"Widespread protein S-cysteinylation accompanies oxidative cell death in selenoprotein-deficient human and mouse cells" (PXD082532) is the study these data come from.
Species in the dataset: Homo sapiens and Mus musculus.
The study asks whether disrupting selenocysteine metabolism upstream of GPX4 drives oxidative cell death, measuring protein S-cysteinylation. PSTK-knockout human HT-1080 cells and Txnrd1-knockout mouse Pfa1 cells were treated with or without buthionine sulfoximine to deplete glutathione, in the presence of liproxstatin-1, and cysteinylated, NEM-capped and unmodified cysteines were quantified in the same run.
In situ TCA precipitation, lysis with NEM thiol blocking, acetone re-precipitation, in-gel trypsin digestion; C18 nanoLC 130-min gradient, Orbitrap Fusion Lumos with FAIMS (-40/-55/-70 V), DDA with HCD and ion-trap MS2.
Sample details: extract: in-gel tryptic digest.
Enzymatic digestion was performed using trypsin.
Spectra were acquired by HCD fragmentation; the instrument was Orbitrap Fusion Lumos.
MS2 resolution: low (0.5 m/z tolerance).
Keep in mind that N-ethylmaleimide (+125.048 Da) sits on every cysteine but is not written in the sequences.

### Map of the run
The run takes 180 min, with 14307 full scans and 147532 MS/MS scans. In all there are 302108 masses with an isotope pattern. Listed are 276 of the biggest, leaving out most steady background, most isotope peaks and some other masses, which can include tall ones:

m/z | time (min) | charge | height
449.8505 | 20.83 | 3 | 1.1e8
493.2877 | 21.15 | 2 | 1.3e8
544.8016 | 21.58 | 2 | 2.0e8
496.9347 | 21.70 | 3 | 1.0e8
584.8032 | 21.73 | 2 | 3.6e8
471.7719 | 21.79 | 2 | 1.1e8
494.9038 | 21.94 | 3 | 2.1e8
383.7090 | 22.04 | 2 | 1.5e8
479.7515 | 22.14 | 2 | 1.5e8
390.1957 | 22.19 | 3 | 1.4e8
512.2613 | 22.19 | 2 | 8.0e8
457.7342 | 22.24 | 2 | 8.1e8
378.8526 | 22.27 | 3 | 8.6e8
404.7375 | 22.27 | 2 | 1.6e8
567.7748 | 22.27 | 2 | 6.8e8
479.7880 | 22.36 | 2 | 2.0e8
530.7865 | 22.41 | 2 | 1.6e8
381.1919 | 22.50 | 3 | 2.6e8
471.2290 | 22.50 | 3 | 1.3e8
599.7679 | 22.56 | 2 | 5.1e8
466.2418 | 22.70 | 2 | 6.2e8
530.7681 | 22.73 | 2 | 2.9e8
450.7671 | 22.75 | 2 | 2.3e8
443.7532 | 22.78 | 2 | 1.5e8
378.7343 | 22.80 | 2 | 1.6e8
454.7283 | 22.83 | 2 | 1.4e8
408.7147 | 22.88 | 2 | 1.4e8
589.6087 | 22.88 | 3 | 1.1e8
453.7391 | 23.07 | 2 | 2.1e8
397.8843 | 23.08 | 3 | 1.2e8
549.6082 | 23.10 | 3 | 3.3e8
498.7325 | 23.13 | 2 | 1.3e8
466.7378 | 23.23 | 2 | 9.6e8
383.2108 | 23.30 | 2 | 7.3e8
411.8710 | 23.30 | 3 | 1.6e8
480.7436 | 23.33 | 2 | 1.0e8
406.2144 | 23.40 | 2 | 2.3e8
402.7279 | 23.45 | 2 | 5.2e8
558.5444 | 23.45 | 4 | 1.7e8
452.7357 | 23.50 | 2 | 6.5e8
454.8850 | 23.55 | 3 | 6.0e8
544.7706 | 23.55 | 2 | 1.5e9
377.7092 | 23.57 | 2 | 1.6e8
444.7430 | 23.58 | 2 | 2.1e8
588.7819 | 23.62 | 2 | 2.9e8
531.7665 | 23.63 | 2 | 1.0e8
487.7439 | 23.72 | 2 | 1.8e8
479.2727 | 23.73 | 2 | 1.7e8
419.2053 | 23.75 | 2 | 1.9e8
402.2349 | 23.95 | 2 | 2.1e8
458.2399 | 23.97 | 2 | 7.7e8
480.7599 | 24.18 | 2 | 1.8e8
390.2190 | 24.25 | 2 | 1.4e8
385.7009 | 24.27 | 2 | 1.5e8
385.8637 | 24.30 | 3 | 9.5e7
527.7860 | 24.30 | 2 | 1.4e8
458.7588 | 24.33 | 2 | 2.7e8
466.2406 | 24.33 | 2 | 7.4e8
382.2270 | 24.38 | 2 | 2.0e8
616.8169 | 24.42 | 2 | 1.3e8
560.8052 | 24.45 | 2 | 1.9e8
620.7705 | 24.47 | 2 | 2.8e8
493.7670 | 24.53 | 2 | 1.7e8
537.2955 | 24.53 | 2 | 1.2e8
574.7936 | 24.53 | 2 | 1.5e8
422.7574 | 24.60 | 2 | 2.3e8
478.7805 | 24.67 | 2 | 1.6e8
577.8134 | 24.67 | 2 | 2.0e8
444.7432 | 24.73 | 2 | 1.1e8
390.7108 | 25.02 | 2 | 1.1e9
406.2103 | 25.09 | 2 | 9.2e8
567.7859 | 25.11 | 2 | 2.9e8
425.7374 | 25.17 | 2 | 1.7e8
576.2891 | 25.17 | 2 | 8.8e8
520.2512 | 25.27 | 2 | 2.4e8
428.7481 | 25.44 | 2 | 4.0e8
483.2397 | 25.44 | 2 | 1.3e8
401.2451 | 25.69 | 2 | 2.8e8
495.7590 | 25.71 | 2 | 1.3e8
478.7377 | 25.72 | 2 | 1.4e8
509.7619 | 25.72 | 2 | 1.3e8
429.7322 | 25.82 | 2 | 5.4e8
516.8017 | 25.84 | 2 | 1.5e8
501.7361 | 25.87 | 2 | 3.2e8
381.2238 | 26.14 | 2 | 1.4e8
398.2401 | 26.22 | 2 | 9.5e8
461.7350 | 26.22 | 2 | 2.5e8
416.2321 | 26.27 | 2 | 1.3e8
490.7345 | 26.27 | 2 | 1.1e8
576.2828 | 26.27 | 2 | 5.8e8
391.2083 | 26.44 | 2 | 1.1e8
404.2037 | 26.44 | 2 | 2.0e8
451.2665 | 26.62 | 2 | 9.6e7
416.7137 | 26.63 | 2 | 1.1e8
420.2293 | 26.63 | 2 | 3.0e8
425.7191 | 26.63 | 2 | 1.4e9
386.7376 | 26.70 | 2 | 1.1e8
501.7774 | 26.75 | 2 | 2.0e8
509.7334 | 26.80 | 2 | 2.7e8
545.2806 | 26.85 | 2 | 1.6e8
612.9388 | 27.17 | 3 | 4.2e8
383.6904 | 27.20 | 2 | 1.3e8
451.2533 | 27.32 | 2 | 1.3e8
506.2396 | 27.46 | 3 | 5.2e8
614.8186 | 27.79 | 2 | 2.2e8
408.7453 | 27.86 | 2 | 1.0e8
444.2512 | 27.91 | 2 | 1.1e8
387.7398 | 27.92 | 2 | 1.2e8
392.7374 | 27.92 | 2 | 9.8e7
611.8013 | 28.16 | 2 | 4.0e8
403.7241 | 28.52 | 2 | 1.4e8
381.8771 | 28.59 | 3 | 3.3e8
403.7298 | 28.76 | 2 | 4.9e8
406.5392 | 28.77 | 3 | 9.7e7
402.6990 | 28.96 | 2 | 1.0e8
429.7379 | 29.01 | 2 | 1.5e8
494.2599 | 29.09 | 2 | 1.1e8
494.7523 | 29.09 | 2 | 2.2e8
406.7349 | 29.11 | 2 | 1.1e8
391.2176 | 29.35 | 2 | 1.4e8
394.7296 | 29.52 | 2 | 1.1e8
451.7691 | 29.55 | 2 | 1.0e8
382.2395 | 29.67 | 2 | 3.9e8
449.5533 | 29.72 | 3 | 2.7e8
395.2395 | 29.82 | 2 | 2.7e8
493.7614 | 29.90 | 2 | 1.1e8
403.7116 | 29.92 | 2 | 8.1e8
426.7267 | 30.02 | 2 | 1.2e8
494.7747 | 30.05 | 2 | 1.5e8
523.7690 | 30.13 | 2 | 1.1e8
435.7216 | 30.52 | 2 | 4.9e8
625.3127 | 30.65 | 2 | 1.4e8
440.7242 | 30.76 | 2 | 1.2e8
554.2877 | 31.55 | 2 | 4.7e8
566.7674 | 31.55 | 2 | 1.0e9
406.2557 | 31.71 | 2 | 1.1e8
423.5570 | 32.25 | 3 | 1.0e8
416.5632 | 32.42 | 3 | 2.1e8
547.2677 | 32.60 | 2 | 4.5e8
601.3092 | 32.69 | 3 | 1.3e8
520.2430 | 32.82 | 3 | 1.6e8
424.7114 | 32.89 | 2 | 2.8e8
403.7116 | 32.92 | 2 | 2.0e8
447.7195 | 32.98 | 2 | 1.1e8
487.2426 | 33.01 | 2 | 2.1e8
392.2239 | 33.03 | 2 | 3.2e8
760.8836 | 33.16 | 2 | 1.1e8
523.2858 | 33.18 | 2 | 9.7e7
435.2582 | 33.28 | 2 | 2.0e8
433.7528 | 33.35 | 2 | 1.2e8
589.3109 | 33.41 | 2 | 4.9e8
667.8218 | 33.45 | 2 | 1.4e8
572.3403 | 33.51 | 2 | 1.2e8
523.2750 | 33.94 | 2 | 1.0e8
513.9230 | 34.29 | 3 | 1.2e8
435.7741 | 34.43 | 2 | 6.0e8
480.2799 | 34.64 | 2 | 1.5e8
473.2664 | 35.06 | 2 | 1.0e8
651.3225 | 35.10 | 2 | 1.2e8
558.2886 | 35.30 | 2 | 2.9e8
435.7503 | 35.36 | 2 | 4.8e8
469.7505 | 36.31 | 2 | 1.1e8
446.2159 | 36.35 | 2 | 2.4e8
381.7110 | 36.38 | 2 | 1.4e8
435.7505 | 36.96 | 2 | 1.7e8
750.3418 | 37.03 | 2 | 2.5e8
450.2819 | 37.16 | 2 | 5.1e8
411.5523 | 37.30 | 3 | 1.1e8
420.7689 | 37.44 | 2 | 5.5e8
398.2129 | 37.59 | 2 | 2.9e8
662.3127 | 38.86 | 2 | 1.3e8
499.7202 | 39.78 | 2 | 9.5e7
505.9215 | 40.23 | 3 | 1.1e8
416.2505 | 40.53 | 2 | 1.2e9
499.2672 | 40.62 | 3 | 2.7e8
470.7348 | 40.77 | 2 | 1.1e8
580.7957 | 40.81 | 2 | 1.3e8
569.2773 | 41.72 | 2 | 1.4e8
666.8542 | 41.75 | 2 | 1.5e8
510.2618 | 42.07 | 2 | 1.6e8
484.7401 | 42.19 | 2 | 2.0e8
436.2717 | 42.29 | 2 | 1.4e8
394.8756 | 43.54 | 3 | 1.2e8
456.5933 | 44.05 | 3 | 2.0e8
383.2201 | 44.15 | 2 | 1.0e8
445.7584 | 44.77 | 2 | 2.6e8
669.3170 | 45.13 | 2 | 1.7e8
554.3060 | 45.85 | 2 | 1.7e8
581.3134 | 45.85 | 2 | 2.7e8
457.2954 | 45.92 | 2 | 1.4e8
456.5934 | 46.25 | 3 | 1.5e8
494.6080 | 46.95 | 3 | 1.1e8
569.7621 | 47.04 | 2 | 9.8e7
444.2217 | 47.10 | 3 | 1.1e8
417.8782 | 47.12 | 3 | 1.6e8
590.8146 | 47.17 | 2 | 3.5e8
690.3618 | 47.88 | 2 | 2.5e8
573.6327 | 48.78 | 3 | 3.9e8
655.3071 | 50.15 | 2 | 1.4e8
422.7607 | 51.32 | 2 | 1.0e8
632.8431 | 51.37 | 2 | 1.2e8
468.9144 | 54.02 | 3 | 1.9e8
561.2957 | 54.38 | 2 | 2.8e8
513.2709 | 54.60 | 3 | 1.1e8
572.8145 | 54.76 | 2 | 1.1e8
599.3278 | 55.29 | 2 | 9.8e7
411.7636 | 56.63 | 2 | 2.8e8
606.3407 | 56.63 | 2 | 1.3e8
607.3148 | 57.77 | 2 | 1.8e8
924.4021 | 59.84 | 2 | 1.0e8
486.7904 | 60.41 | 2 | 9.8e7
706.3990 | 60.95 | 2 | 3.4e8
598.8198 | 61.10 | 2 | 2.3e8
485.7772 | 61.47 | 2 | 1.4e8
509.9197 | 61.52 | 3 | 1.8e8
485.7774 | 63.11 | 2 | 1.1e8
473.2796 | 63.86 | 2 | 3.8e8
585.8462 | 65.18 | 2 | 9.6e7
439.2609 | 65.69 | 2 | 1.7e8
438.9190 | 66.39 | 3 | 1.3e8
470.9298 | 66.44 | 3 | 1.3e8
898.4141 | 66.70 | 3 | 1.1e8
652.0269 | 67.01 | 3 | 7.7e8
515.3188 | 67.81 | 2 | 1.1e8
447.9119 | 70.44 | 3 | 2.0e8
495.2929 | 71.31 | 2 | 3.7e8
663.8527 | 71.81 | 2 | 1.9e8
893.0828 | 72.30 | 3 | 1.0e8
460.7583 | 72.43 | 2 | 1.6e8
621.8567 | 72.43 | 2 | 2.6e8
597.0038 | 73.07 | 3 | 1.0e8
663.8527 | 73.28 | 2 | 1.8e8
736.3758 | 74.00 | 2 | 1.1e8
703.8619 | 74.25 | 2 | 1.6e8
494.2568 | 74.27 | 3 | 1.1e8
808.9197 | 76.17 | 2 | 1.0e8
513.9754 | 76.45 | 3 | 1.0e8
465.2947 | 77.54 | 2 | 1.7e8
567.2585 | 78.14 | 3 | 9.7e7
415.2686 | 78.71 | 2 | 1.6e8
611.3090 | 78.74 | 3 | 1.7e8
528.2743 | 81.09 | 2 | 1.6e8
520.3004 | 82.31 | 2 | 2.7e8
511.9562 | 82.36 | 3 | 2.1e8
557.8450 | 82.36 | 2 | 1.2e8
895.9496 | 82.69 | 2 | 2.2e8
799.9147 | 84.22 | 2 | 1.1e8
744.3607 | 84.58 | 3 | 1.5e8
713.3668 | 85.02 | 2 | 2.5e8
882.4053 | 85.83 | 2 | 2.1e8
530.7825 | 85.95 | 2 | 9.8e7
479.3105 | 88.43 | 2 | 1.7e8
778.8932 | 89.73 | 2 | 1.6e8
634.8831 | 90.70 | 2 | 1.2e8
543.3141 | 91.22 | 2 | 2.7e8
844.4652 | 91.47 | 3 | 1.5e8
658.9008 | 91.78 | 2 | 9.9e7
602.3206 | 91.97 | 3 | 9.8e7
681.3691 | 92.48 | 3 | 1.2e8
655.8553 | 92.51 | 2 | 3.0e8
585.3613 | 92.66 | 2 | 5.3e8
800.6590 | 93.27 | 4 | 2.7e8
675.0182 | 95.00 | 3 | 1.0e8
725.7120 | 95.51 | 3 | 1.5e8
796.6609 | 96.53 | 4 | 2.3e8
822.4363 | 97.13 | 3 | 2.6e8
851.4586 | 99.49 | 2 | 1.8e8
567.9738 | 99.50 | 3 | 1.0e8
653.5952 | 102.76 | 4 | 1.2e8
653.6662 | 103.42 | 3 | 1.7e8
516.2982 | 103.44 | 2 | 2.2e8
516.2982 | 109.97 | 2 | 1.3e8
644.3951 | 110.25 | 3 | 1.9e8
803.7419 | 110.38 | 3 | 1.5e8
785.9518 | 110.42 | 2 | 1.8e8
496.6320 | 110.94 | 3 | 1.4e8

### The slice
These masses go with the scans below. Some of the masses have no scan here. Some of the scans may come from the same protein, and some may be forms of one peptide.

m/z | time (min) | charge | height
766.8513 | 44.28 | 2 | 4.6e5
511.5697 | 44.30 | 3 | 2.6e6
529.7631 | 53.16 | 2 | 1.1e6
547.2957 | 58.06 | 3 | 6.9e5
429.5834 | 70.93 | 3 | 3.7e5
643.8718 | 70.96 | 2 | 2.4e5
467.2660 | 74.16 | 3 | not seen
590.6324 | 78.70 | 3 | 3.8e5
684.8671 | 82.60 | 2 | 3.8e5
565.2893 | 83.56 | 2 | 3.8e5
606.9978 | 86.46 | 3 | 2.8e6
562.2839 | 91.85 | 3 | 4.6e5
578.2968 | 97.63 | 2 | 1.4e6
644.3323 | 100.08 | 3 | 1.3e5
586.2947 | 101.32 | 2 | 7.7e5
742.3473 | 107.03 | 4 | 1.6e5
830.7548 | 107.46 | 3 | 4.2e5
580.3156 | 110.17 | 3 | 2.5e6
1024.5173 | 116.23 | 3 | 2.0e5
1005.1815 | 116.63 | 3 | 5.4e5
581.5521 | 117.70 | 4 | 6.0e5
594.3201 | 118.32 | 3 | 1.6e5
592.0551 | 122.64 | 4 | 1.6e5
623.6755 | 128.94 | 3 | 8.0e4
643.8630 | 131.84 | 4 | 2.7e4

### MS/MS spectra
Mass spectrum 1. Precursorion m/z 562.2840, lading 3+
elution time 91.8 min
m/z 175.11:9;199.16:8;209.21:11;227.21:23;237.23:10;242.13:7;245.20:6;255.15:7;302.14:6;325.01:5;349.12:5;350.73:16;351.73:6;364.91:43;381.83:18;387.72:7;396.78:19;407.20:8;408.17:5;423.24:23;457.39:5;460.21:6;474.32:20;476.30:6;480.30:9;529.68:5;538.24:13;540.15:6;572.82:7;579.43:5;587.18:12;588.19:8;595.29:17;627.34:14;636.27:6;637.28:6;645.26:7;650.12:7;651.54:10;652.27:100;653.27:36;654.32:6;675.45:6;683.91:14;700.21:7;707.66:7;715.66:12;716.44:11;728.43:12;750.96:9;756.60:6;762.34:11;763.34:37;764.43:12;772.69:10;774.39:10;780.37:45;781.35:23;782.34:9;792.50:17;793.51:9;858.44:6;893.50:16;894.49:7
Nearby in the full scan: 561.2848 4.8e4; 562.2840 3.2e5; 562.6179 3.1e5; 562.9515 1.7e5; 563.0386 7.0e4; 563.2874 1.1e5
Annotated peaks: {"175.11": "y1 +R", "423.24": "y3 +FT", "538.24": "y4 +D", "595.29": "y5 +G", "652.27": "y6 +G", "780.37": "y7 +Q", "893.50": "y8 +I", "772.69": "y13++", "255.15": "b2 +[+42.0106]-VI", "645.26": "b5 +KDF", "792.50": "b6 +M[+15.9949]", "396.78": "b6++", "762.34": "y7-H2O", "381.83": "y7-H2O++", "237.23": "b2-H2O", "480.30": "b4-H2O", "627.34": "b5-H2O", "774.39": "b6-H2O", "227.21": "a2", "763.34": "y13-H2O++ or y7-NH3", "653.27": "y6 M+1", "781.35": "y7 M+1", "793.51": "b6 M+1", "894.49": "y8 M+1"}
Best match: [+42.0106]-VIKDFM[+15.9949]IQGGDFTR [0.85]
Source protein: Peptidyl-prolyl cis-trans isomerase B (PPIB, P23284, Homo sapiens)

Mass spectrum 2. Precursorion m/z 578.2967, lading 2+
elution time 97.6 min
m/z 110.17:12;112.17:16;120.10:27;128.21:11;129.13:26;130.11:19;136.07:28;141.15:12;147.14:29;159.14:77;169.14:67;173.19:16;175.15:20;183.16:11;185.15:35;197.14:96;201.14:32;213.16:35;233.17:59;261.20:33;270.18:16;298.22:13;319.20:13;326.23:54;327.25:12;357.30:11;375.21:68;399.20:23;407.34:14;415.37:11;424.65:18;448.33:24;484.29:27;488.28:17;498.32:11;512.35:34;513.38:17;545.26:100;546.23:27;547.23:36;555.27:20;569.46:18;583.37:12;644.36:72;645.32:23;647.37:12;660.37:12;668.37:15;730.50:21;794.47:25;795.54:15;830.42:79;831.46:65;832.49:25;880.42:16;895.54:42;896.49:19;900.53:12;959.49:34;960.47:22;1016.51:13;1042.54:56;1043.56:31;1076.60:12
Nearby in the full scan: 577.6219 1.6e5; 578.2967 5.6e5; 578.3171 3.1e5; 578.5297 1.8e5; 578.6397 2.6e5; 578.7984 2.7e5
Annotated peaks: {"147.14": "y1 +K", "375.21": "y2 +C", "488.28": "y3 +L", "545.26": "y4 +G", "644.36": "y5 +V", "830.42": "y6 +W", "959.49": "y7 +E", "1016.51": "y8 +G", "197.14": "b2 +[+26.0157]-LG", "326.23": "b3 +E", "512.35": "b4 +W", "668.37": "b6 +VG", "129.13": "y1-H2O", "112.17": "a1", "169.14": "a2", "298.22": "a3", "484.29": "a4", "583.37": "a5", "569.46": "prec-H2O++", "159.14": "imm. W", "546.23": "y4 M+1", "645.32": "y5 M+1", "960.47": "y7 M+1"}
Best match: [+26.0157]-LGEWVGLCK [0.85]
Source protein: Small ribosomal subunit protein eS12 (RPS12, P25398, Homo sapiens)

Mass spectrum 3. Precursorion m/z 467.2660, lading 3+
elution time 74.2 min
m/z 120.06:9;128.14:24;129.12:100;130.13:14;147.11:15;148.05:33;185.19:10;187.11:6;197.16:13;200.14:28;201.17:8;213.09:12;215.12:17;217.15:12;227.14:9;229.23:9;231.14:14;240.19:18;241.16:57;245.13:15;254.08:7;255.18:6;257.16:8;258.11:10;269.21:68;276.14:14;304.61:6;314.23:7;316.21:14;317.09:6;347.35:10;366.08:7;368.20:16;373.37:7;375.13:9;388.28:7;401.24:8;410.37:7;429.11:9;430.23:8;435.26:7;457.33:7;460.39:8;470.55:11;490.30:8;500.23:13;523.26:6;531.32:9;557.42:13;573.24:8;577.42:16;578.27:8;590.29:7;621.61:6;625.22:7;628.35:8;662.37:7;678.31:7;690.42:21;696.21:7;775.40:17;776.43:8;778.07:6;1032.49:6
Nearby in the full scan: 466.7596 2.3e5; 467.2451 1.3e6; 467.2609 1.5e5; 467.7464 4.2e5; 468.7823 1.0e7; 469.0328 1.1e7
Annotated peaks: {"148.05": "y1 +E", "276.14": "y2 +K", "460.39": "y4 +IA", "531.32": "y5 +A", "678.31": "y6 +F", "775.40": "y7 +P", "388.28": "y7++", "1032.49": "y9 +EK", "269.21": "b2 +[+26.0157]-IE", "368.20": "b3 +V", "625.22": "b5 +EK", "435.26": "b7++ +PF", "258.11": "y2-H2O", "557.42": "y10-H2O++", "241.16": "a2", "120.06": "imm. F", "776.43": "y7 M+1"}
Best match: [+26.0157]-IEVEKPFAIAKE [0.85]
Source protein: Peptidyl-prolyl cis-trans isomerase B (PPIB, P23284, Homo sapiens)

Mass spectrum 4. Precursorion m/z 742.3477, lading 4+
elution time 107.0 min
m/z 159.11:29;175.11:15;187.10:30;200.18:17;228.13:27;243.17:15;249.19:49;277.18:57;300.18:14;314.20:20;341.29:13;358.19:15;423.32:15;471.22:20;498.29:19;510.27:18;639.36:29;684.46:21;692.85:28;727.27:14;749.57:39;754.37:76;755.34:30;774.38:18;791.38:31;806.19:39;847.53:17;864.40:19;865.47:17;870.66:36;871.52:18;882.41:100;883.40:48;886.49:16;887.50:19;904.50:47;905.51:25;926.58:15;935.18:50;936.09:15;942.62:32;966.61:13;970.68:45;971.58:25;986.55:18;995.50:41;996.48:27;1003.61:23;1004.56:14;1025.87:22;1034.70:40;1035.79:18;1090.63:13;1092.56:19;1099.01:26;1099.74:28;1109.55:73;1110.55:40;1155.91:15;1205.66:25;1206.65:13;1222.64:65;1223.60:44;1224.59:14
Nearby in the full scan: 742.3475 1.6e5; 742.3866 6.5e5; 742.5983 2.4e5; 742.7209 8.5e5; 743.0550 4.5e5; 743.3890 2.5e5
Annotated peaks: {"175.11": "y1 +R", "692.85": "y11++", "749.57": "y12++ +I", "806.19": "y13++ +I", "870.66": "y14++ +E", "935.18": "y15++ +E", "970.68": "y16++ +A", "1034.70": "y17++ +Q", "1099.01": "y18++ +E", "1155.91": "y19++ +L", "187.10": "b2 +DA", "300.18": "b3 +L", "159.11": "a2"}
Best match: DALECLEQAEEIIQQEHSDKEEVR [0.99]
Source protein: Interferon-induced protein with tetratricopeptide repeats 5 (IFIT5, Q13325, Homo sapiens)

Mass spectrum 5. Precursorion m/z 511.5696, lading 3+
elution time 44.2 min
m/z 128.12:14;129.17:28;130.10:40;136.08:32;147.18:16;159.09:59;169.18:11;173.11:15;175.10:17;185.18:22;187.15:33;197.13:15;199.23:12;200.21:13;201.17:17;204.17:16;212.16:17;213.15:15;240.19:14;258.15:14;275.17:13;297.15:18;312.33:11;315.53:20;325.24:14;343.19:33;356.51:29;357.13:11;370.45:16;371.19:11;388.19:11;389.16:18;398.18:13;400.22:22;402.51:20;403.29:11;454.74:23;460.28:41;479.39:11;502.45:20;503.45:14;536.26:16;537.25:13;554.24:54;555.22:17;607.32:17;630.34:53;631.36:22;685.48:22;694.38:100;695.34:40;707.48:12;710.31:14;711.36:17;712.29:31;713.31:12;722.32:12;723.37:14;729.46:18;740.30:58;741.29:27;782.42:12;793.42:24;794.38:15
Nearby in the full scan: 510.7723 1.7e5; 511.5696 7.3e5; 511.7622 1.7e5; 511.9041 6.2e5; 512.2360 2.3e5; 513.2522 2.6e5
Annotated peaks: {"147.18": "y1 +K", "204.17": "y2 +G", "275.17": "y3 +A", "389.16": "y4 +N", "460.28": "y5 +A", "607.32": "y6 +M[+15.9949]", "694.38": "y7 +S", "793.42": "y8 +V", "343.19": "b2 +[+42.0106]-HY", "400.22": "b3 +G", "554.24": "b5 +PG", "740.30": "b6 +W", "129.17": "y1-H2O", "130.10": "y1-NH3", "187.15": "y2-NH3", "258.15": "y3-NH3", "536.26": "b5-H2O", "722.32": "b6-H2O", "136.08": "imm. Y", "159.09": "imm. W", "555.22": "b5 M+1", "695.34": "y7 M+1", "741.29": "b6 M+1", "794.38": "y8 M+1"}
Best match: [+42.0106]-HYGPGWVSM[+15.9949]ANAGK [0.85]
Source protein: Peptidyl-prolyl cis-trans isomerase B (PPIB, P23284, Homo sapiens)

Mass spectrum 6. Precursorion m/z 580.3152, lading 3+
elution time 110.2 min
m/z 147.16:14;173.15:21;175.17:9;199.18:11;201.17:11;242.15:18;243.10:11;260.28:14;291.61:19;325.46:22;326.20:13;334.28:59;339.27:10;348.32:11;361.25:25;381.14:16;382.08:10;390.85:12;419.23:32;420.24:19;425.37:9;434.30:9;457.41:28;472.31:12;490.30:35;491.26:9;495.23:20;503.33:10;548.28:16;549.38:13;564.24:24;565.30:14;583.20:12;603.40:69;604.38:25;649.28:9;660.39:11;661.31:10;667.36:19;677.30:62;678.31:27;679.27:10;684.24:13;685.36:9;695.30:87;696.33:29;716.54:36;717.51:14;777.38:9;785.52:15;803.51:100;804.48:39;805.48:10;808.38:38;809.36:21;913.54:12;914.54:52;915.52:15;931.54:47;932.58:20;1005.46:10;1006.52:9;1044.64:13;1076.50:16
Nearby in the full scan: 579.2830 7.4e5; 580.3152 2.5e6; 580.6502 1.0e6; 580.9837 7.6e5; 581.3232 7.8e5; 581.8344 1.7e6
Annotated peaks: {"147.16": "y1 +K", "260.28": "y2 +L", "361.25": "y3 +T", "490.30": "y4 +E", "603.40": "y5 +L", "716.54": "y6 +L", "803.51": "y7 +S", "931.54": "y8 +Q", "1044.64": "y9 +L", "381.14": "b3 +NEH", "495.23": "b4 +N", "291.61": "b5++ +S", "695.30": "b6 +I", "348.32": "b6++", "808.38": "b7 +L", "472.31": "y4-H2O", "785.52": "y7-H2O", "564.24": "b5-H2O", "677.30": "b6-H2O", "1005.46": "b9-H2O", "503.33": "b9-H2O++", "667.36": "a6", "491.26": "y4 M+1", "604.38": "y5 M+1", "696.33": "b6 M+1", "717.51": "y6 M+1", "804.48": "y7 M+1", "809.36": "b7 M+1", "932.58": "y8 M+1"}
Best match: NEHNSILQSLLETLK [0.99]
Source protein: Kinesin light chain 1 (KLC1, Q07866, Homo sapiens)

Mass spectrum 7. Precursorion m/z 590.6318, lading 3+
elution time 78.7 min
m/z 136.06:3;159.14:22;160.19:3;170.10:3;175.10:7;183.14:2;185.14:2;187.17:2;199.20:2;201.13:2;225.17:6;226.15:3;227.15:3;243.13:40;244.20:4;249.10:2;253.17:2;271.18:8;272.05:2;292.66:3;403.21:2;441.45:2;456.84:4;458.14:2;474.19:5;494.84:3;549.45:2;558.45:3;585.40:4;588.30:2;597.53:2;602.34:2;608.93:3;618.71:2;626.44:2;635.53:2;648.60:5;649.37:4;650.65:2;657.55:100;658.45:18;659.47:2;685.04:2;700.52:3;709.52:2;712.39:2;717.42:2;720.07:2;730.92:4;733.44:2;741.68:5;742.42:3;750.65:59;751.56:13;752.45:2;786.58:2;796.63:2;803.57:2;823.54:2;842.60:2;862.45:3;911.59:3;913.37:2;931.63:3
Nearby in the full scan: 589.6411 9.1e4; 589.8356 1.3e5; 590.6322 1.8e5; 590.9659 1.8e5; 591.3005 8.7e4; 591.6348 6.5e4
Annotated peaks: {"175.10": "y1 +R", "403.21": "y3 +VE", "474.19": "y4 +A", "602.34": "y5 +Q", "558.45": "y9++", "608.93": "y10++ +T", "657.55": "y11++ +P", "750.65": "y12++ +W", "271.18": "b2 +[+42.0106]-DI", "253.17": "b2-H2O", "243.13": "a2", "159.14": "imm. W"}
Best match: [+42.0106]-DIWPTRDEIQAVER [0.80]
Source protein: Cytoplasmic aconitate hydratase (ACO1, P21399, Homo sapiens), if the peptide is right

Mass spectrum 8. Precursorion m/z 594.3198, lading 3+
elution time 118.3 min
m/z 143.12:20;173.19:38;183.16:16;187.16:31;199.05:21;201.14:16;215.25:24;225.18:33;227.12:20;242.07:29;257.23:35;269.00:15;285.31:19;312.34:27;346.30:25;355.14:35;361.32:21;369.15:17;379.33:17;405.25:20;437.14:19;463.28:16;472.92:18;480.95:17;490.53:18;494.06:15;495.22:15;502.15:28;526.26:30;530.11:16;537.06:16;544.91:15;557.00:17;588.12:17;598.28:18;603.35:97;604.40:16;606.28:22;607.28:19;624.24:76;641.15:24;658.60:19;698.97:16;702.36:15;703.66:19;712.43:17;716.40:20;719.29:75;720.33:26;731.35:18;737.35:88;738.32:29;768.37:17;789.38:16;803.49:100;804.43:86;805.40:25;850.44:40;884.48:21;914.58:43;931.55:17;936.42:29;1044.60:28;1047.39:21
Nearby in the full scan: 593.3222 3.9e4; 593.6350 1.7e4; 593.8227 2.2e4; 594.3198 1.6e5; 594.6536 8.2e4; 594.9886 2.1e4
Relative to scan 6, the neutral mass is about 42.01 Da heavier. Shared peaks include that scan's y3, y5, y6, y7, y8 and y9. Moved by the same mass, divided by the ion's charge: scan 6's b6 to 737.35, b6++ to 369.15, b7 to 850.44.
Annotated peaks: {"361.32": "y3 +TLK", "603.35": "y5 +LE", "716.40": "y6 +L", "803.49": "y7 +S", "931.55": "y8 +Q", "1044.60": "y9 +L", "624.24": "b5", "737.35": "b6 +I", "369.15": "b6++", "850.44": "b7 +L", "606.28": "b5-H2O", "719.29": "b6-H2O", "604.40": "y5 M+1", "738.32": "b6 M+1"}
Best match: [+42.0106]-NEHNSILQSLLETLK [0.70]
Source protein: Kinesin light chain 1 (KLC1, Q07866, Homo sapiens), if the peptide is right

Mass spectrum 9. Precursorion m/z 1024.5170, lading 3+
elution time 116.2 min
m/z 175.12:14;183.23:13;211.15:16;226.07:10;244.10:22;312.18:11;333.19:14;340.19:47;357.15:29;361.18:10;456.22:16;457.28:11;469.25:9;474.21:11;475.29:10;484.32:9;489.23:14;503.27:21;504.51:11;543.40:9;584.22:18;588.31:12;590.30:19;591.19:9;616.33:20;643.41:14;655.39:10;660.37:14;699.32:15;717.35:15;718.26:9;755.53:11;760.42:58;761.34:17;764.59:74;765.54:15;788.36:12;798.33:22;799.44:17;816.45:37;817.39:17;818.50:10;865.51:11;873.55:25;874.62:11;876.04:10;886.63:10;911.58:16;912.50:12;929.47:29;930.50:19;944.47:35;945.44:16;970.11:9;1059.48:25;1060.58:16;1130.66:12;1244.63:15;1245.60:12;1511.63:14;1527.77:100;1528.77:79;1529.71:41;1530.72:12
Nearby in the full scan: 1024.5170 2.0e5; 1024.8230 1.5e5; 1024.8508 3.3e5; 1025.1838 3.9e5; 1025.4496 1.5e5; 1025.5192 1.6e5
Annotated peaks: {"175.12": "y1 +R", "489.23": "y4 +GQE", "590.30": "y5 +T", "760.42": "y7 +GL", "873.55": "y8 +L", "944.47": "y9 +A", "1059.48": "y10 +D", "1130.66": "y11 +A", "1244.63": "y12 +N", "1527.77": "y15 +PGE", "764.59": "y15++", "244.10": "b2 +[+42.0106]-SN", "357.15": "b3 +L", "456.22": "b4 +V", "660.37": "b6 +GM[+15.9949]", "717.35": "b7 +G", "816.45": "b8 +V", "929.47": "b9 +I", "755.53": "y15-H2O++", "226.07": "b2-H2O", "340.19": "b3-NH3", "699.32": "b7-H2O", "798.33": "b8-H2O", "788.36": "a8", "591.19": "y5 M+1", "718.26": "b7 M+1", "761.34": "y7 M+1", "817.39": "b8 M+1", "874.62": "y8 M+1", "930.50": "b9 M+1", "945.44": "y9 M+1", "1060.58": "y10 M+1", "1245.60": "y12 M+1", "1528.77": "y15 M+1"}
Best match: [+42.0106]-SNLVGM[+15.9949]GVIPLEYLPGENADALGLTGQER [0.80]
Source protein: Cytoplasmic aconitate hydratase (ACO1, P21399, Homo sapiens), if the peptide is right

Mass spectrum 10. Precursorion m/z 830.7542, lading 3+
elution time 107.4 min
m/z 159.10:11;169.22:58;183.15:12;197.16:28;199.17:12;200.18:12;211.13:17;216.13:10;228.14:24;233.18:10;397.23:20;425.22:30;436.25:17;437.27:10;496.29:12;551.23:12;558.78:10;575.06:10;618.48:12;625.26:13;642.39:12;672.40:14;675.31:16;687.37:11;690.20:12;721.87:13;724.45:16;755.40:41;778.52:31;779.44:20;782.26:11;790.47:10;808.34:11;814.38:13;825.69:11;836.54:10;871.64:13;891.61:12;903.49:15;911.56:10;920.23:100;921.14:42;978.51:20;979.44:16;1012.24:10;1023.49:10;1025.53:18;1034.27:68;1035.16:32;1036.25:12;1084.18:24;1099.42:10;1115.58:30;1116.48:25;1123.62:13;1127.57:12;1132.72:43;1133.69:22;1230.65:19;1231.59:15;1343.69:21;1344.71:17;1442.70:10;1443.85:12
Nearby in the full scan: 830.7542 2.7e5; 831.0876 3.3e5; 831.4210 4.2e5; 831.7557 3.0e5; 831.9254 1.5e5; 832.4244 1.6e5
Annotated peaks: {"436.25": "y3 +FNR", "551.23": "y4 +D", "891.61": "y7 +IQV", "978.51": "y8 +S", "1115.58": "y9 +H", "1230.65": "y10 +D", "1343.69": "y11 +I", "672.40": "y11++", "1442.70": "y12 +V", "721.87": "y12++", "871.64": "y15++ +ADL", "920.23": "y16++ +P", "1034.27": "y17++ +C", "755.40": "y19+++ +PV", "228.14": "b2 +IN", "211.13": "b2-NH3", "778.52": "y13++ or y6", "979.44": "y8 M+1", "1116.48": "y9 M+1", "1231.59": "y10 M+1", "1344.71": "y11 M+1"}
Best match: INPVCPADLVIDHSIQVDFNR [0.99]
Source protein: Cytoplasmic aconitate hydratase (ACO1, P21399, Homo sapiens)

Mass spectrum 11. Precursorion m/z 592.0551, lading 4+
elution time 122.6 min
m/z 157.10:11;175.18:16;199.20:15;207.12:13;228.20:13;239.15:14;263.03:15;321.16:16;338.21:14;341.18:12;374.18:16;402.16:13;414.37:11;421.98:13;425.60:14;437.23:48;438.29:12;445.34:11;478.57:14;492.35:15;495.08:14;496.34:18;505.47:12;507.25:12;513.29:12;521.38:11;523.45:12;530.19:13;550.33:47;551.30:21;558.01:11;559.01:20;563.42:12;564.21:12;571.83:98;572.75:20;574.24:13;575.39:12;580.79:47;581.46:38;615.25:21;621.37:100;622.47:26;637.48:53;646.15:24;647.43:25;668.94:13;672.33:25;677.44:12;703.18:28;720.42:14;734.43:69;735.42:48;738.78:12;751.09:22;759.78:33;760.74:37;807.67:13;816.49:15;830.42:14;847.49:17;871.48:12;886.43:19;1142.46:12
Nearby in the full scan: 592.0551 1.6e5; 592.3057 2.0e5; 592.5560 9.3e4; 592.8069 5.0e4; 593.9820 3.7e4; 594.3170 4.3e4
Annotated peaks: {"175.18": "y1 +R", "338.21": "y2 +Y", "437.23": "y3 +V", "550.33": "y4 +L", "621.37": "y5 +A", "734.43": "y6 +L", "847.49": "y7 +I", "738.78": "y13++", "445.34": "b8++", "530.19": "b10++ +VA", "580.79": "b11++ +T", "759.78": "b14++ +MLN", "816.49": "b15++ +I", "157.10": "y1-H2O", "321.16": "y2-NH3", "521.38": "b10-H2O++", "1142.46": "b11-H2O", "571.83": "b11-H2O++", "637.48": "b12-H2O++", "438.29": "y3 M+1", "551.30": "y4 M+1", "622.47": "y5 M+1"}
Best match: [+42.0106]-TSGHDHPDVATMLNILALVYR [0.60]
Source protein: Kinesin light chain 1 (KLC1, Q07866, Homo sapiens) (or a close relative), if the peptide is right

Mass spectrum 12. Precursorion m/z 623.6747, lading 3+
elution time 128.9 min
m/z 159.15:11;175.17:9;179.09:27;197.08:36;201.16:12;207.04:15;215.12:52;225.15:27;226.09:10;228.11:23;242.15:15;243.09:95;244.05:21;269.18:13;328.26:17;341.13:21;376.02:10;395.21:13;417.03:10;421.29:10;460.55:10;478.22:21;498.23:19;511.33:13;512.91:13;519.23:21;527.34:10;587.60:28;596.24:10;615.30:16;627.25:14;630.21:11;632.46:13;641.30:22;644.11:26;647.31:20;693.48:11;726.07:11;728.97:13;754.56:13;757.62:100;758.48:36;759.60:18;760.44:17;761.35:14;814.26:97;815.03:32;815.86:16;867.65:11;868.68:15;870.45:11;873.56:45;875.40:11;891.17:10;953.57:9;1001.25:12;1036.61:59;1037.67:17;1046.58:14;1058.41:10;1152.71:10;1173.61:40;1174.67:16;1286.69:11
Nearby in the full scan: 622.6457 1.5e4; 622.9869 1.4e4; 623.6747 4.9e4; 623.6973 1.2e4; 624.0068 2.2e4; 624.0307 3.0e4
Annotated peaks: {"519.23": "y5", "647.31": "y6 +Q", "760.44": "y7 +L", "873.56": "y8 +L", "1036.61": "y9 +Y", "1173.61": "y10 +H", "587.60": "y10++", "1286.69": "y11 +I", "644.11": "y11++", "693.48": "y12++ +V", "728.97": "y13++ +A", "757.62": "y14++ +G", "814.26": "y15++ +I", "243.09": "b2 +[+42.0106]-EA", "225.15": "b2-H2O", "395.21": "b4-H2O", "215.12": "a2", "328.26": "a3", "1037.67": "y9 M+1", "1174.67": "y10 M+1"}
Best match: [+42.0106]-EAIGAVIHYLLQVGSEK [0.70]
Source protein: Neurochondrin (NCDN, Q9UBB6, Homo sapiens), if the peptide is right

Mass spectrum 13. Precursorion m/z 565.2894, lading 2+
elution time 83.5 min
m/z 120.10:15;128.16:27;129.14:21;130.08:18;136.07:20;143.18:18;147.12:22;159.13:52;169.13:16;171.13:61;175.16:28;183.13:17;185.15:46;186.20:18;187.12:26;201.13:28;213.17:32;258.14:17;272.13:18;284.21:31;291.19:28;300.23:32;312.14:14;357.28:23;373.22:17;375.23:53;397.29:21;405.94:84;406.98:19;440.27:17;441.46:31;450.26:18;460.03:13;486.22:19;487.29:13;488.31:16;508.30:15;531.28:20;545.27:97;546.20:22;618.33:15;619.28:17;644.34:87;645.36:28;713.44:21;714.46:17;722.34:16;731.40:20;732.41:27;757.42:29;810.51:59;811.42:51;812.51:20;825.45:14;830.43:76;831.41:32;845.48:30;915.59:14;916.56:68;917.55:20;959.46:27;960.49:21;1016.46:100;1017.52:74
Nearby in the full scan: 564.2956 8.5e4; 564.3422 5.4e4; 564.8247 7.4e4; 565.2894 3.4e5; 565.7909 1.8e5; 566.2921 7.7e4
Relative to scan 2, this peptide measures about 26.01 Da lighter. The peaks in common include scan 2's y1, y2, y3, y4, y5, y6, y7 and y8. Shifted by that mass: scan 2's b2 to 171.13, b3 to 300.23, b4 to 486.22.
Annotated peaks: {"147.12": "y1 +K", "375.23": "y2 +C", "488.31": "y3 +L", "545.27": "y4 +G", "644.34": "y5 +V", "830.43": "y6 +W", "959.46": "y7 +E", "1016.46": "y8 +G", "171.13": "b2 +LG", "300.23": "b3 +E", "486.22": "b4 +W", "143.18": "a2", "272.13": "a3", "159.13": "imm. W", "546.20": "y4 M+1", "645.36": "y5 M+1", "831.41": "y6 M+1", "960.49": "y7 M+1", "1017.52": "y8 M+1"}
Best match: LGEWVGLCK [0.99]
Source protein: Small ribosomal subunit protein eS12 (RPS12, P25398, Homo sapiens)

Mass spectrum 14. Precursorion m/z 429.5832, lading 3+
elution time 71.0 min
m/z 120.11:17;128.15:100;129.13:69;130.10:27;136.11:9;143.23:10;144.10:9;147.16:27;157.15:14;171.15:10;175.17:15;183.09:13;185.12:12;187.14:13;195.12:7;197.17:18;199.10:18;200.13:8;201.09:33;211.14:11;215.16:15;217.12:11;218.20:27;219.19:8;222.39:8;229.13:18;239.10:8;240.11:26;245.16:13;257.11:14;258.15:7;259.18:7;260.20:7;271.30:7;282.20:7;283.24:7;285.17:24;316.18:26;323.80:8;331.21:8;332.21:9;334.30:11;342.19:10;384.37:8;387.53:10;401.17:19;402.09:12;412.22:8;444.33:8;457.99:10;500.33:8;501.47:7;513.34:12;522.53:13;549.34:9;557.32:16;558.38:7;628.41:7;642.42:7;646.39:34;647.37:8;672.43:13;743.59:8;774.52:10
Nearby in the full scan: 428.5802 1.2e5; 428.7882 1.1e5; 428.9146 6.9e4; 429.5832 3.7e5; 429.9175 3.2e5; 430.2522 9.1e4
Annotated peaks: {"147.16": "y1 +K", "218.20": "y2 +A", "331.21": "y3 +I", "549.34": "y5 +FA", "646.39": "y6 +P", "323.80": "y6++", "774.52": "y7 +K", "285.17": "b2 +[+42.0106]-IE", "513.34": "b4 +VE", "128.15": "a1", "257.11": "a2 or b4++", "384.37": "b3 or y4-H2O", "120.11": "imm. F", "647.37": "y6 M+1"}
Best match: [+42.0106]-IEVEKPFAIAK [0.85]
Source protein: Peptidyl-prolyl cis-trans isomerase B (PPIB, P23284, Homo sapiens)

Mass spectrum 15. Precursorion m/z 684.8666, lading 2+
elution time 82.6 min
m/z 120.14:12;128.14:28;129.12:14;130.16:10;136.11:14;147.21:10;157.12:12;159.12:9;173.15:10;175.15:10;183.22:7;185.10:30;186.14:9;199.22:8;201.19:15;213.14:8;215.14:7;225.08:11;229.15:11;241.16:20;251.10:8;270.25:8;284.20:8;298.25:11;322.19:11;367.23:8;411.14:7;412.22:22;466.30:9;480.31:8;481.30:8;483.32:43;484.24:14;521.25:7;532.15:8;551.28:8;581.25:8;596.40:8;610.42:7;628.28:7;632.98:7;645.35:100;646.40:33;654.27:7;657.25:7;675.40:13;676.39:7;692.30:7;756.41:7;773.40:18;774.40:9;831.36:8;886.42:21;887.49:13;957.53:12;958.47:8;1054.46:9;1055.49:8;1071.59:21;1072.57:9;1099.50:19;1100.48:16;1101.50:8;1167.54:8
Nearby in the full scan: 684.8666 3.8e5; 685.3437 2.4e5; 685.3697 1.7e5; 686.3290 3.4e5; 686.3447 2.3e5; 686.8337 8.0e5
Annotated peaks: {"175.15": "y1 +R", "322.19": "y2 +F", "645.35": "y5 +PPE", "773.40": "y6 +Q", "886.42": "y7 +L", "957.53": "y8 +A", "1071.59": "y9 +N", "185.10": "b2 +[+42.0106]-AA", "298.25": "b3 +L", "412.22": "b4 +N", "483.32": "b5 +A", "596.40": "b6 +L", "756.41": "y6-NH3", "1167.54": "y10-NH3", "466.30": "b5-NH3", "270.25": "a3", "157.12": "a2 or y1-H2O", "120.14": "imm. F", "484.24": "b5 M+1", "646.40": "y5 M+1", "774.40": "y6 M+1", "887.49": "y7 M+1", "958.47": "y8 M+1", "1072.57": "y9 M+1"}
Best match: [+42.0106]-AALNALQPPEFR [0.85]
Source protein: Vacuolar ATPase assembly integral membrane protein VMA21 (VMA21, Q3ZAQ7, Homo sapiens)

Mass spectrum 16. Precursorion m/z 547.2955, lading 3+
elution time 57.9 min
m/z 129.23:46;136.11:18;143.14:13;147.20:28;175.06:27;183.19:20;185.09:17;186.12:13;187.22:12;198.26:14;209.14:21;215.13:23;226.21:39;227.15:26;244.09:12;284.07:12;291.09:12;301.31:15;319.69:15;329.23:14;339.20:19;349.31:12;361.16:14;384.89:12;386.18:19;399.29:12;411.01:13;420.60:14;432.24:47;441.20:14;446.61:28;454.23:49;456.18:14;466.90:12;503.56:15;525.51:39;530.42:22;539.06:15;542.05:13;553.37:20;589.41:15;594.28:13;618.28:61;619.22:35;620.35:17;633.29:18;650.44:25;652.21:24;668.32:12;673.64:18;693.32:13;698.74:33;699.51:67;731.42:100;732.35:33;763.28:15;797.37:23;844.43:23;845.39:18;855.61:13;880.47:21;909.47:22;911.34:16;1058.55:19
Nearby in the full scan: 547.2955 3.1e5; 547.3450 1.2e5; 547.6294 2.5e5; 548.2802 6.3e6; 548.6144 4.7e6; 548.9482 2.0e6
Annotated peaks: {"147.20": "y1 +K", "432.24": "y3 +CG", "618.28": "y5 +AD", "731.42": "y6 +I", "844.43": "y7 +I", "1058.55": "y9 +DV", "594.28": "y10++ +K", "650.44": "y11++ +L", "698.74": "y12++ +P", "763.28": "y13++ +K", "244.09": "b2 +DK", "454.23": "b4 +PL", "349.31": "b6++ +KD", "909.47": "b8 +VI", "129.23": "y1-H2O", "226.21": "b2-H2O", "732.35": "y6 M+1"}
Best match: DKPLKDVIIADCGK [0.99]
Source protein: Peptidyl-prolyl cis-trans isomerase B (PPIB, P23284, Homo sapiens)

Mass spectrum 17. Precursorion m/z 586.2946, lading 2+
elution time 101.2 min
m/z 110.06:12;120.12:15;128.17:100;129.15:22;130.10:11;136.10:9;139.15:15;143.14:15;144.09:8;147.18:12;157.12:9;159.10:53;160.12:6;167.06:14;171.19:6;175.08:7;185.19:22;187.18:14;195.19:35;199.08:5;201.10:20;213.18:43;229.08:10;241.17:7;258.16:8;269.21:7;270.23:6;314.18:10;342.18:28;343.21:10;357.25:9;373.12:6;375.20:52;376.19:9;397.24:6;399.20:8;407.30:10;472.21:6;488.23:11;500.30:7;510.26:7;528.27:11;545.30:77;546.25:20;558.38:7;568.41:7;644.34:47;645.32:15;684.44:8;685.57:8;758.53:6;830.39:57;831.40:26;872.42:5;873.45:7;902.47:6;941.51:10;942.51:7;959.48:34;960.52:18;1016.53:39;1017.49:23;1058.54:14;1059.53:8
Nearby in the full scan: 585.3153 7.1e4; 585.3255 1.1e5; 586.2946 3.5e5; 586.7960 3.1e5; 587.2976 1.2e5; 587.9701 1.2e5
Compared with scan 13, this peptide measures about 42.01 Da heavier. Recurring here: that scan's y1, y2, y3, y4, y5, y6, y7 and y8. Shifted by that mass: that scan's b2 to 213.18, b3 to 342.18, b4 to 528.27.
Annotated peaks: {"147.18": "y1 +K", "375.20": "y2 +C", "488.23": "y3 +L", "545.30": "y4 +G", "644.34": "y5 +V", "830.39": "y6 +W", "959.48": "y7 +E", "1016.53": "y8 +G", "213.18": "b2 +[+42.0106]-LG", "342.18": "b3 +E", "528.27": "b4 +W", "684.44": "b6 +VG", "357.25": "y2-H2O", "941.51": "y7-H2O", "195.19": "b2-H2O", "510.26": "b4-H2O", "128.17": "a1", "185.19": "a2", "314.18": "a3", "159.10": "imm. W", "376.19": "y2 M+1", "546.25": "y4 M+1", "645.32": "y5 M+1", "831.40": "y6 M+1", "960.52": "y7 M+1", "1017.49": "y8 M+1"}
Best match: [+42.0106]-LGEWVGLCK [0.70]
Source protein: Small ribosomal subunit protein eS12 (RPS12, P25398, Homo sapiens), if the peptide is right

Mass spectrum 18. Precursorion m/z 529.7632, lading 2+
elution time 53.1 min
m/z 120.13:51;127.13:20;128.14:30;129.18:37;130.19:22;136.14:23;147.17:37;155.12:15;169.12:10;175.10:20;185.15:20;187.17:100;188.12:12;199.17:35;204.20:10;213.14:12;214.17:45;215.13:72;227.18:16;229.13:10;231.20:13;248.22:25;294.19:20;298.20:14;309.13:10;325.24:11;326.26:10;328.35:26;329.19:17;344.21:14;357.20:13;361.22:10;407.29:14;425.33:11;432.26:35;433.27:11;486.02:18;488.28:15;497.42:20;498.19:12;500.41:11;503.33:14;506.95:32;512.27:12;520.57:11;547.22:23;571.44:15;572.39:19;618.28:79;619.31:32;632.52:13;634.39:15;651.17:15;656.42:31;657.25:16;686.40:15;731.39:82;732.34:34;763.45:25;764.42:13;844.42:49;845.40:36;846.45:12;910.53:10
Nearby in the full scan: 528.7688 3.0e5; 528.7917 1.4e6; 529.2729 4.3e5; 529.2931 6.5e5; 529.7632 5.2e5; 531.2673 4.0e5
Relative to scan 16, this peptide measures about 581.35 Da lighter. Shared peaks include that scan's y1, y3, y5, y6 and y7. Moved by the same mass: that scan's b8 to 328.35 (b3 here).
Annotated peaks: {"147.17": "y1 +K", "204.20": "y2 +G", "432.26": "y3 +C", "547.22": "y4 +D", "618.28": "y5 +A", "731.39": "y6 +I", "844.42": "y7 +I", "215.13": "b2 +DV", "328.35": "b3 +I", "512.27": "b5 +IA", "129.18": "y1-H2O", "187.17": "a2", "433.27": "y3 M+1", "619.31": "y5 M+1", "732.34": "y6 M+1"}
Best match: DVIIADCGK [0.99]
Source protein: Peptidyl-prolyl cis-trans isomerase B (PPIB, P23284, Homo sapiens)

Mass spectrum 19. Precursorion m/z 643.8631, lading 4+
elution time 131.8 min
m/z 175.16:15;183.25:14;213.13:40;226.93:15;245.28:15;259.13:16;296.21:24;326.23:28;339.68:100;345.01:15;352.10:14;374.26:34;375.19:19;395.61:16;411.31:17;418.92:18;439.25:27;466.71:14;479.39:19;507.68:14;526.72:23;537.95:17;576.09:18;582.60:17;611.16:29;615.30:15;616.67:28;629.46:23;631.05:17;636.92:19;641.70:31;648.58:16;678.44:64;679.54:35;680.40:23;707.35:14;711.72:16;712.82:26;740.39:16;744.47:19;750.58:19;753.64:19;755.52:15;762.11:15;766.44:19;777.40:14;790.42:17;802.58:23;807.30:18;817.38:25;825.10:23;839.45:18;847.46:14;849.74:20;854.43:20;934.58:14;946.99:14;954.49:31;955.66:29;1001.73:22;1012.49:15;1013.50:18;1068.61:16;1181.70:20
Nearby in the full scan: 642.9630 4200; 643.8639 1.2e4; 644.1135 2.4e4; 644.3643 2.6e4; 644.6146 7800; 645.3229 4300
Annotated peaks: {"175.16": "y1 +R", "678.44": "y6", "339.68": "y6++", "807.30": "y7 +E", "954.49": "y8 +F", "636.92": "y16+++", "1181.70": "y20++", "326.23": "b3 +LPD", "439.25": "b4 +L", "582.60": "b10++", "753.64": "b13++ +LNN[+0.9840]", "790.42": "y7-NH3", "183.25": "a2", "679.54": "y6 M+1"}
Best match: LPDLIIFLHTLNN[+0.9840]IFEPHVAVR [0.50]; else LPDLIIFLHTLN[+0.9840]NIFEPHVAVR [0.35]
Source protein: Small ribosomal subunit protein uS2m (MRPS2, Q9Y399, Homo sapiens)

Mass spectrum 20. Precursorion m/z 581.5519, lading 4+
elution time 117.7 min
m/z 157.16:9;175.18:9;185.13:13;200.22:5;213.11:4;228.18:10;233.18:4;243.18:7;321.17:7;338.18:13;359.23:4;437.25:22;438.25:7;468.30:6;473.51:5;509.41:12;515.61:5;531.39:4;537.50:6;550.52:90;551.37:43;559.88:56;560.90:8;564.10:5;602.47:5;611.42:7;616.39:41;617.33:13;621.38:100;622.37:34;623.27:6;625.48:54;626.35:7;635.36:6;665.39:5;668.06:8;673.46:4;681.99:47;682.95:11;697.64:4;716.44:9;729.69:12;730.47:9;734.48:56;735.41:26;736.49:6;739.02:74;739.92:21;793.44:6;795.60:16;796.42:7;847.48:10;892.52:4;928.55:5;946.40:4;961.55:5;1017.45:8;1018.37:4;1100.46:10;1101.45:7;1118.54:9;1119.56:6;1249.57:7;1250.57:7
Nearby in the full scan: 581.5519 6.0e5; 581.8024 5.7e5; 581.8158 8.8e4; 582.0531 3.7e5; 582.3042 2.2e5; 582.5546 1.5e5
Annotated peaks: {"175.18": "y1 +R", "338.18": "y2 +Y", "437.25": "y3 +V", "550.52": "y4 +L", "621.38": "y5 +A", "734.48": "y6 +L", "847.48": "y7 +I", "961.55": "y8 +N", "635.36": "b6", "946.40": "b9 +PDV", "1017.45": "b10 +A", "509.41": "b10++", "1118.54": "b11 +T", "559.88": "b11++", "1249.57": "b12 +M", "625.48": "b12++", "681.99": "b13++ +L", "795.60": "b15++ +NI", "157.16": "y1-H2O", "321.17": "y2-NH3", "716.44": "y6-H2O", "228.18": "b3-H2O", "1100.46": "b11-H2O", "616.39": "b12-H2O++", "739.02": "b14++ or y13++", "438.25": "y3 M+1", "551.37": "y4 M+1", "622.37": "y5 M+1", "735.41": "y6 M+1", "1018.37": "b10 M+1", "1101.45": "b11-H2O M+1", "1119.56": "b11 M+1", "1250.57": "b12 M+1"}
Best match: TSGHDHPDVATMLNILALVYR [0.99]
Source protein: Kinesin light chain 1 (KLC1, Q07866, Homo sapiens) (or a close relative)

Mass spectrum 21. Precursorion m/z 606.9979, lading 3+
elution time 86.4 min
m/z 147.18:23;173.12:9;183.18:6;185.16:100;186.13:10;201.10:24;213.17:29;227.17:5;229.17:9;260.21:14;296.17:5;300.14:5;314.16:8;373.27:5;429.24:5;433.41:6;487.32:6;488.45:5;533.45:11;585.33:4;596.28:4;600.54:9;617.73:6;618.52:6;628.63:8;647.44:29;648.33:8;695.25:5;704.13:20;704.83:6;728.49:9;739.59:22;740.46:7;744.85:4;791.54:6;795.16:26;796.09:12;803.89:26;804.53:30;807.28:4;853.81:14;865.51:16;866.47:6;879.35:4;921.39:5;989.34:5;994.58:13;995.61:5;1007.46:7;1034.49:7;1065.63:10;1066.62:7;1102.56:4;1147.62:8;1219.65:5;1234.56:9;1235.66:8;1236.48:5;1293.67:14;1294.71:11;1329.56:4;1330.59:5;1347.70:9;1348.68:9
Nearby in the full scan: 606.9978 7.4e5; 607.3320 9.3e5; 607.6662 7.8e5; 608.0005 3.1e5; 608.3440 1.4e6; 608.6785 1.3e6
Annotated peaks: {"147.18": "y1 +K", "260.21": "y2 +I", "373.27": "y3 +L", "487.32": "y4 +N", "600.54": "y5 +I", "728.49": "y6 +Q", "865.51": "y7 +H", "433.41": "y7++", "994.58": "y8 +E", "1065.63": "y9 +A", "533.45": "y9++", "1293.67": "y10 +C", "647.44": "y10++", "704.13": "y11++ +L", "739.59": "y12++ +A", "803.89": "y13++ +E", "853.81": "y14++ +V", "213.17": "b2 +LV", "1219.65": "b10", "795.16": "y13-H2O++", "185.16": "a2", "314.16": "a3", "866.47": "y7 M+1", "995.61": "y8 M+1", "1066.62": "y9 M+1", "1294.71": "y10 M+1"}
Best match: LVEALCAEHQINLIK [0.99]
Source protein: Small ribosomal subunit protein eS12 (RPS12, P25398, Homo sapiens)

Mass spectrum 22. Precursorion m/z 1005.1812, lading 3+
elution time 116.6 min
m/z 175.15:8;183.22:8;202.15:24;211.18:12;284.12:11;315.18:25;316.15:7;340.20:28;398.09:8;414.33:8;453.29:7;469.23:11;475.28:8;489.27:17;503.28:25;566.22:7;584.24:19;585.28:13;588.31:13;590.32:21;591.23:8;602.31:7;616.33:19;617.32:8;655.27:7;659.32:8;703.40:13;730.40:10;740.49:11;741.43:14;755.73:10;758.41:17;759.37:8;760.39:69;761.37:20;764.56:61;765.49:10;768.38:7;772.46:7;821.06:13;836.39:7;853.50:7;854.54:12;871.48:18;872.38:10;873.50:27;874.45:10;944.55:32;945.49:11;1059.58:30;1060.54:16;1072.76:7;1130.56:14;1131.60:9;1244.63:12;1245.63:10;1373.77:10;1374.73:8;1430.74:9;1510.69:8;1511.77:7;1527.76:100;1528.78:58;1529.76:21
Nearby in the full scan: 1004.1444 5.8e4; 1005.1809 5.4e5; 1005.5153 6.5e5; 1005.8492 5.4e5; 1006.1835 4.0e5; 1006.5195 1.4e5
Annotated peaks: {"175.15": "y1 +R", "489.27": "y4 +GQE", "590.32": "y5 +T", "703.40": "y6 +L", "760.39": "y7 +G", "873.50": "y8 +L", "944.55": "y9 +A", "1059.58": "y10 +D", "1130.56": "y11 +A", "1244.63": "y12 +N", "1430.74": "y14 +GE", "1527.76": "y15 +P", "764.56": "y15++", "202.15": "b2 +SN", "315.18": "b3 +L", "414.33": "b4 +V", "602.31": "b6 +GM", "659.32": "b7 +G", "758.41": "b8 +V", "871.48": "b9 +I", "1510.69": "y15-NH3", "453.29": "b5-H2O", "584.24": "b6-H2O", "740.49": "b8-H2O", "741.43": "b8-NH3", "853.50": "b9-H2O", "854.54": "b9-NH3", "730.40": "a8", "821.06": "y16++ or b16++", "1373.77": "b13 or y13", "591.23": "y5 M+1", "759.37": "b8 M+1", "761.37": "y7 M+1", "872.38": "b9 M+1", "874.45": "y8 M+1", "945.49": "y9 M+1", "1060.54": "y10 M+1", "1131.60": "y11 M+1", "1245.63": "y12 M+1", "1511.77": "y15-NH3 M+1", "1528.78": "y15 M+1"}
Best match: SNLVGMGVIPLEYLPGENADALGLTGQER [0.99]
Source protein: Cytoplasmic aconitate hydratase (ACO1, P21399, Homo sapiens)

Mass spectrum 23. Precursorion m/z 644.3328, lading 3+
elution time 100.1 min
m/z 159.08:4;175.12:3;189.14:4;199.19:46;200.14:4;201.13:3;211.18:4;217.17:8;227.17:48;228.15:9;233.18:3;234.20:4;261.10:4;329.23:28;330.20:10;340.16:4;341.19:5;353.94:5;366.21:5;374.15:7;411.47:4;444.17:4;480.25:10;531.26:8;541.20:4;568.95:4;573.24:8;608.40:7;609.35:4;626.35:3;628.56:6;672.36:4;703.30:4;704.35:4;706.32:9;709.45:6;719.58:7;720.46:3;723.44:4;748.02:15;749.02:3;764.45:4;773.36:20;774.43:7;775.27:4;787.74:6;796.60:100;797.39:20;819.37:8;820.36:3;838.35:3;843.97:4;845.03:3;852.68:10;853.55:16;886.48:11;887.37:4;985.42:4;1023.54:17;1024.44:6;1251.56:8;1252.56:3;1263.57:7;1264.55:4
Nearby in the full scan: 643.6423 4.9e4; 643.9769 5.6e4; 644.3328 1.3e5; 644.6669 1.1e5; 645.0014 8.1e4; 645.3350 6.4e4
Annotated peaks: {"175.12": "y1 +R", "329.23": "y3 +GP", "444.17": "y4 +D", "573.24": "y5 +E", "672.36": "y6 +V", "773.36": "y7 +T", "886.48": "y8 +L", "1023.54": "y9 +H", "1251.56": "y10 +C", "626.35": "y10++", "480.25": "y11+++ +W", "748.02": "y12++ +G", "796.60": "y13++ +P", "852.68": "y14++ +L", "227.17": "b2 +LL", "340.16": "b3 +L", "199.19": "a2", "159.08": "imm. W", "774.43": "y7 M+1", "887.37": "y8 M+1", "1024.44": "y9 M+1", "1252.56": "y10 M+1"}
Best match: LLLPGWCHLTVEDGPR [0.99]
Source protein: Neurochondrin (NCDN, Q9UBB6, Homo sapiens)

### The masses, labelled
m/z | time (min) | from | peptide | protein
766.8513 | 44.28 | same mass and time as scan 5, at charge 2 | [+42.0106]-HYGPGWVSM[+15.9949]ANAGK | PPIB
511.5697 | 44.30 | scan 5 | [+42.0106]-HYGPGWVSM[+15.9949]ANAGK | PPIB
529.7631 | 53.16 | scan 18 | DVIIADCGK | PPIB
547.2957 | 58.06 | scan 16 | DKPLKDVIIADCGK | PPIB
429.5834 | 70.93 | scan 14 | [+42.0106]-IEVEKPFAIAK | PPIB
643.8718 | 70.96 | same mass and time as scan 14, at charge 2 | [+42.0106]-IEVEKPFAIAK | PPIB
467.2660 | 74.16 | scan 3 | [+26.0157]-IEVEKPFAIAKE | PPIB
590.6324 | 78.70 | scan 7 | [+42.0106]-DIWPTRDEIQAVER (uncertain) | ACO1, if the peptide is right
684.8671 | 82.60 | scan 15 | [+42.0106]-AALNALQPPEFR | VMA21
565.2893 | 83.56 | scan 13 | LGEWVGLCK | RPS12
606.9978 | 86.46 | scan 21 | LVEALCAEHQINLIK | RPS12
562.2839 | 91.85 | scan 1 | [+42.0106]-VIKDFM[+15.9949]IQGGDFTR | PPIB
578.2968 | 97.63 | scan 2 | [+26.0157]-LGEWVGLCK | RPS12
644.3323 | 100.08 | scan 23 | LLLPGWCHLTVEDGPR | NCDN
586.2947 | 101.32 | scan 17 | [+42.0106]-LGEWVGLCK (uncertain) | RPS12, if the peptide is right
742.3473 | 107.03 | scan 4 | DALECLEQAEEIIQQEHSDKEEVR | IFIT5
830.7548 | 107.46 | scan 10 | INPVCPADLVIDHSIQVDFNR | ACO1
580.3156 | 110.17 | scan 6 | NEHNSILQSLLETLK | KLC1
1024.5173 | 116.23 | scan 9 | [+42.0106]-SNLVGM[+15.9949]GVIPLEYLPGENADALGLTGQER (uncertain) | ACO1, if the peptide is right
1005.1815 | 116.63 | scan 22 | SNLVGMGVIPLEYLPGENADALGLTGQER | ACO1
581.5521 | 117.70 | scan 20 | TSGHDHPDVATMLNILALVYR | KLC1 (or a close relative)
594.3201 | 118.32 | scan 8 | [+42.0106]-NEHNSILQSLLETLK (uncertain) | KLC1, if the peptide is right
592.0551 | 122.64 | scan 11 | [+42.0106]-TSGHDHPDVATMLNILALVYR (uncertain) | KLC1 (or a close relative), if the peptide is right
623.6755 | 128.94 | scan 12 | [+42.0106]-EAIGAVIHYLLQVGSEK (uncertain) | NCDN, if the peptide is right
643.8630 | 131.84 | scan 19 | LPDLIIFLHTLNN[+0.9840]IFEPHVAVR (site uncertain) | MRPS2

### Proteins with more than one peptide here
- Scans 1, 3, 5, 14, 16 and 18: 6 peptides of Peptidyl-prolyl cis-trans isomerase B (PPIB, P23284, Homo sapiens). These scans cover residues 96-109, 132-145 and 191-216 of its 216 residues.
- Scans 2, 13 and 21: 2 peptides of Small ribosomal subunit protein eS12 (RPS12, P25398, Homo sapiens). These scans cover residues 64-78 and 85-93 of its 132 residues. Scan 17 may belong here too.
- Scans 6 and 20: 2 peptides of Kinesin light chain 1 (KLC1, Q07866, Homo sapiens). These scans cover residues 40-54 and 246-266 of its 573 residues. 1 of the peptides could also come from a close relative. Scans 8 and 11 may belong here too.
- Scans 10 and 22: 2 peptides of Cytoplasmic aconitate hydratase (ACO1, P21399, Homo sapiens). These scans cover residues 114-134 and 806-834 of its 889 residues. Scans 7 and 9 may belong here too.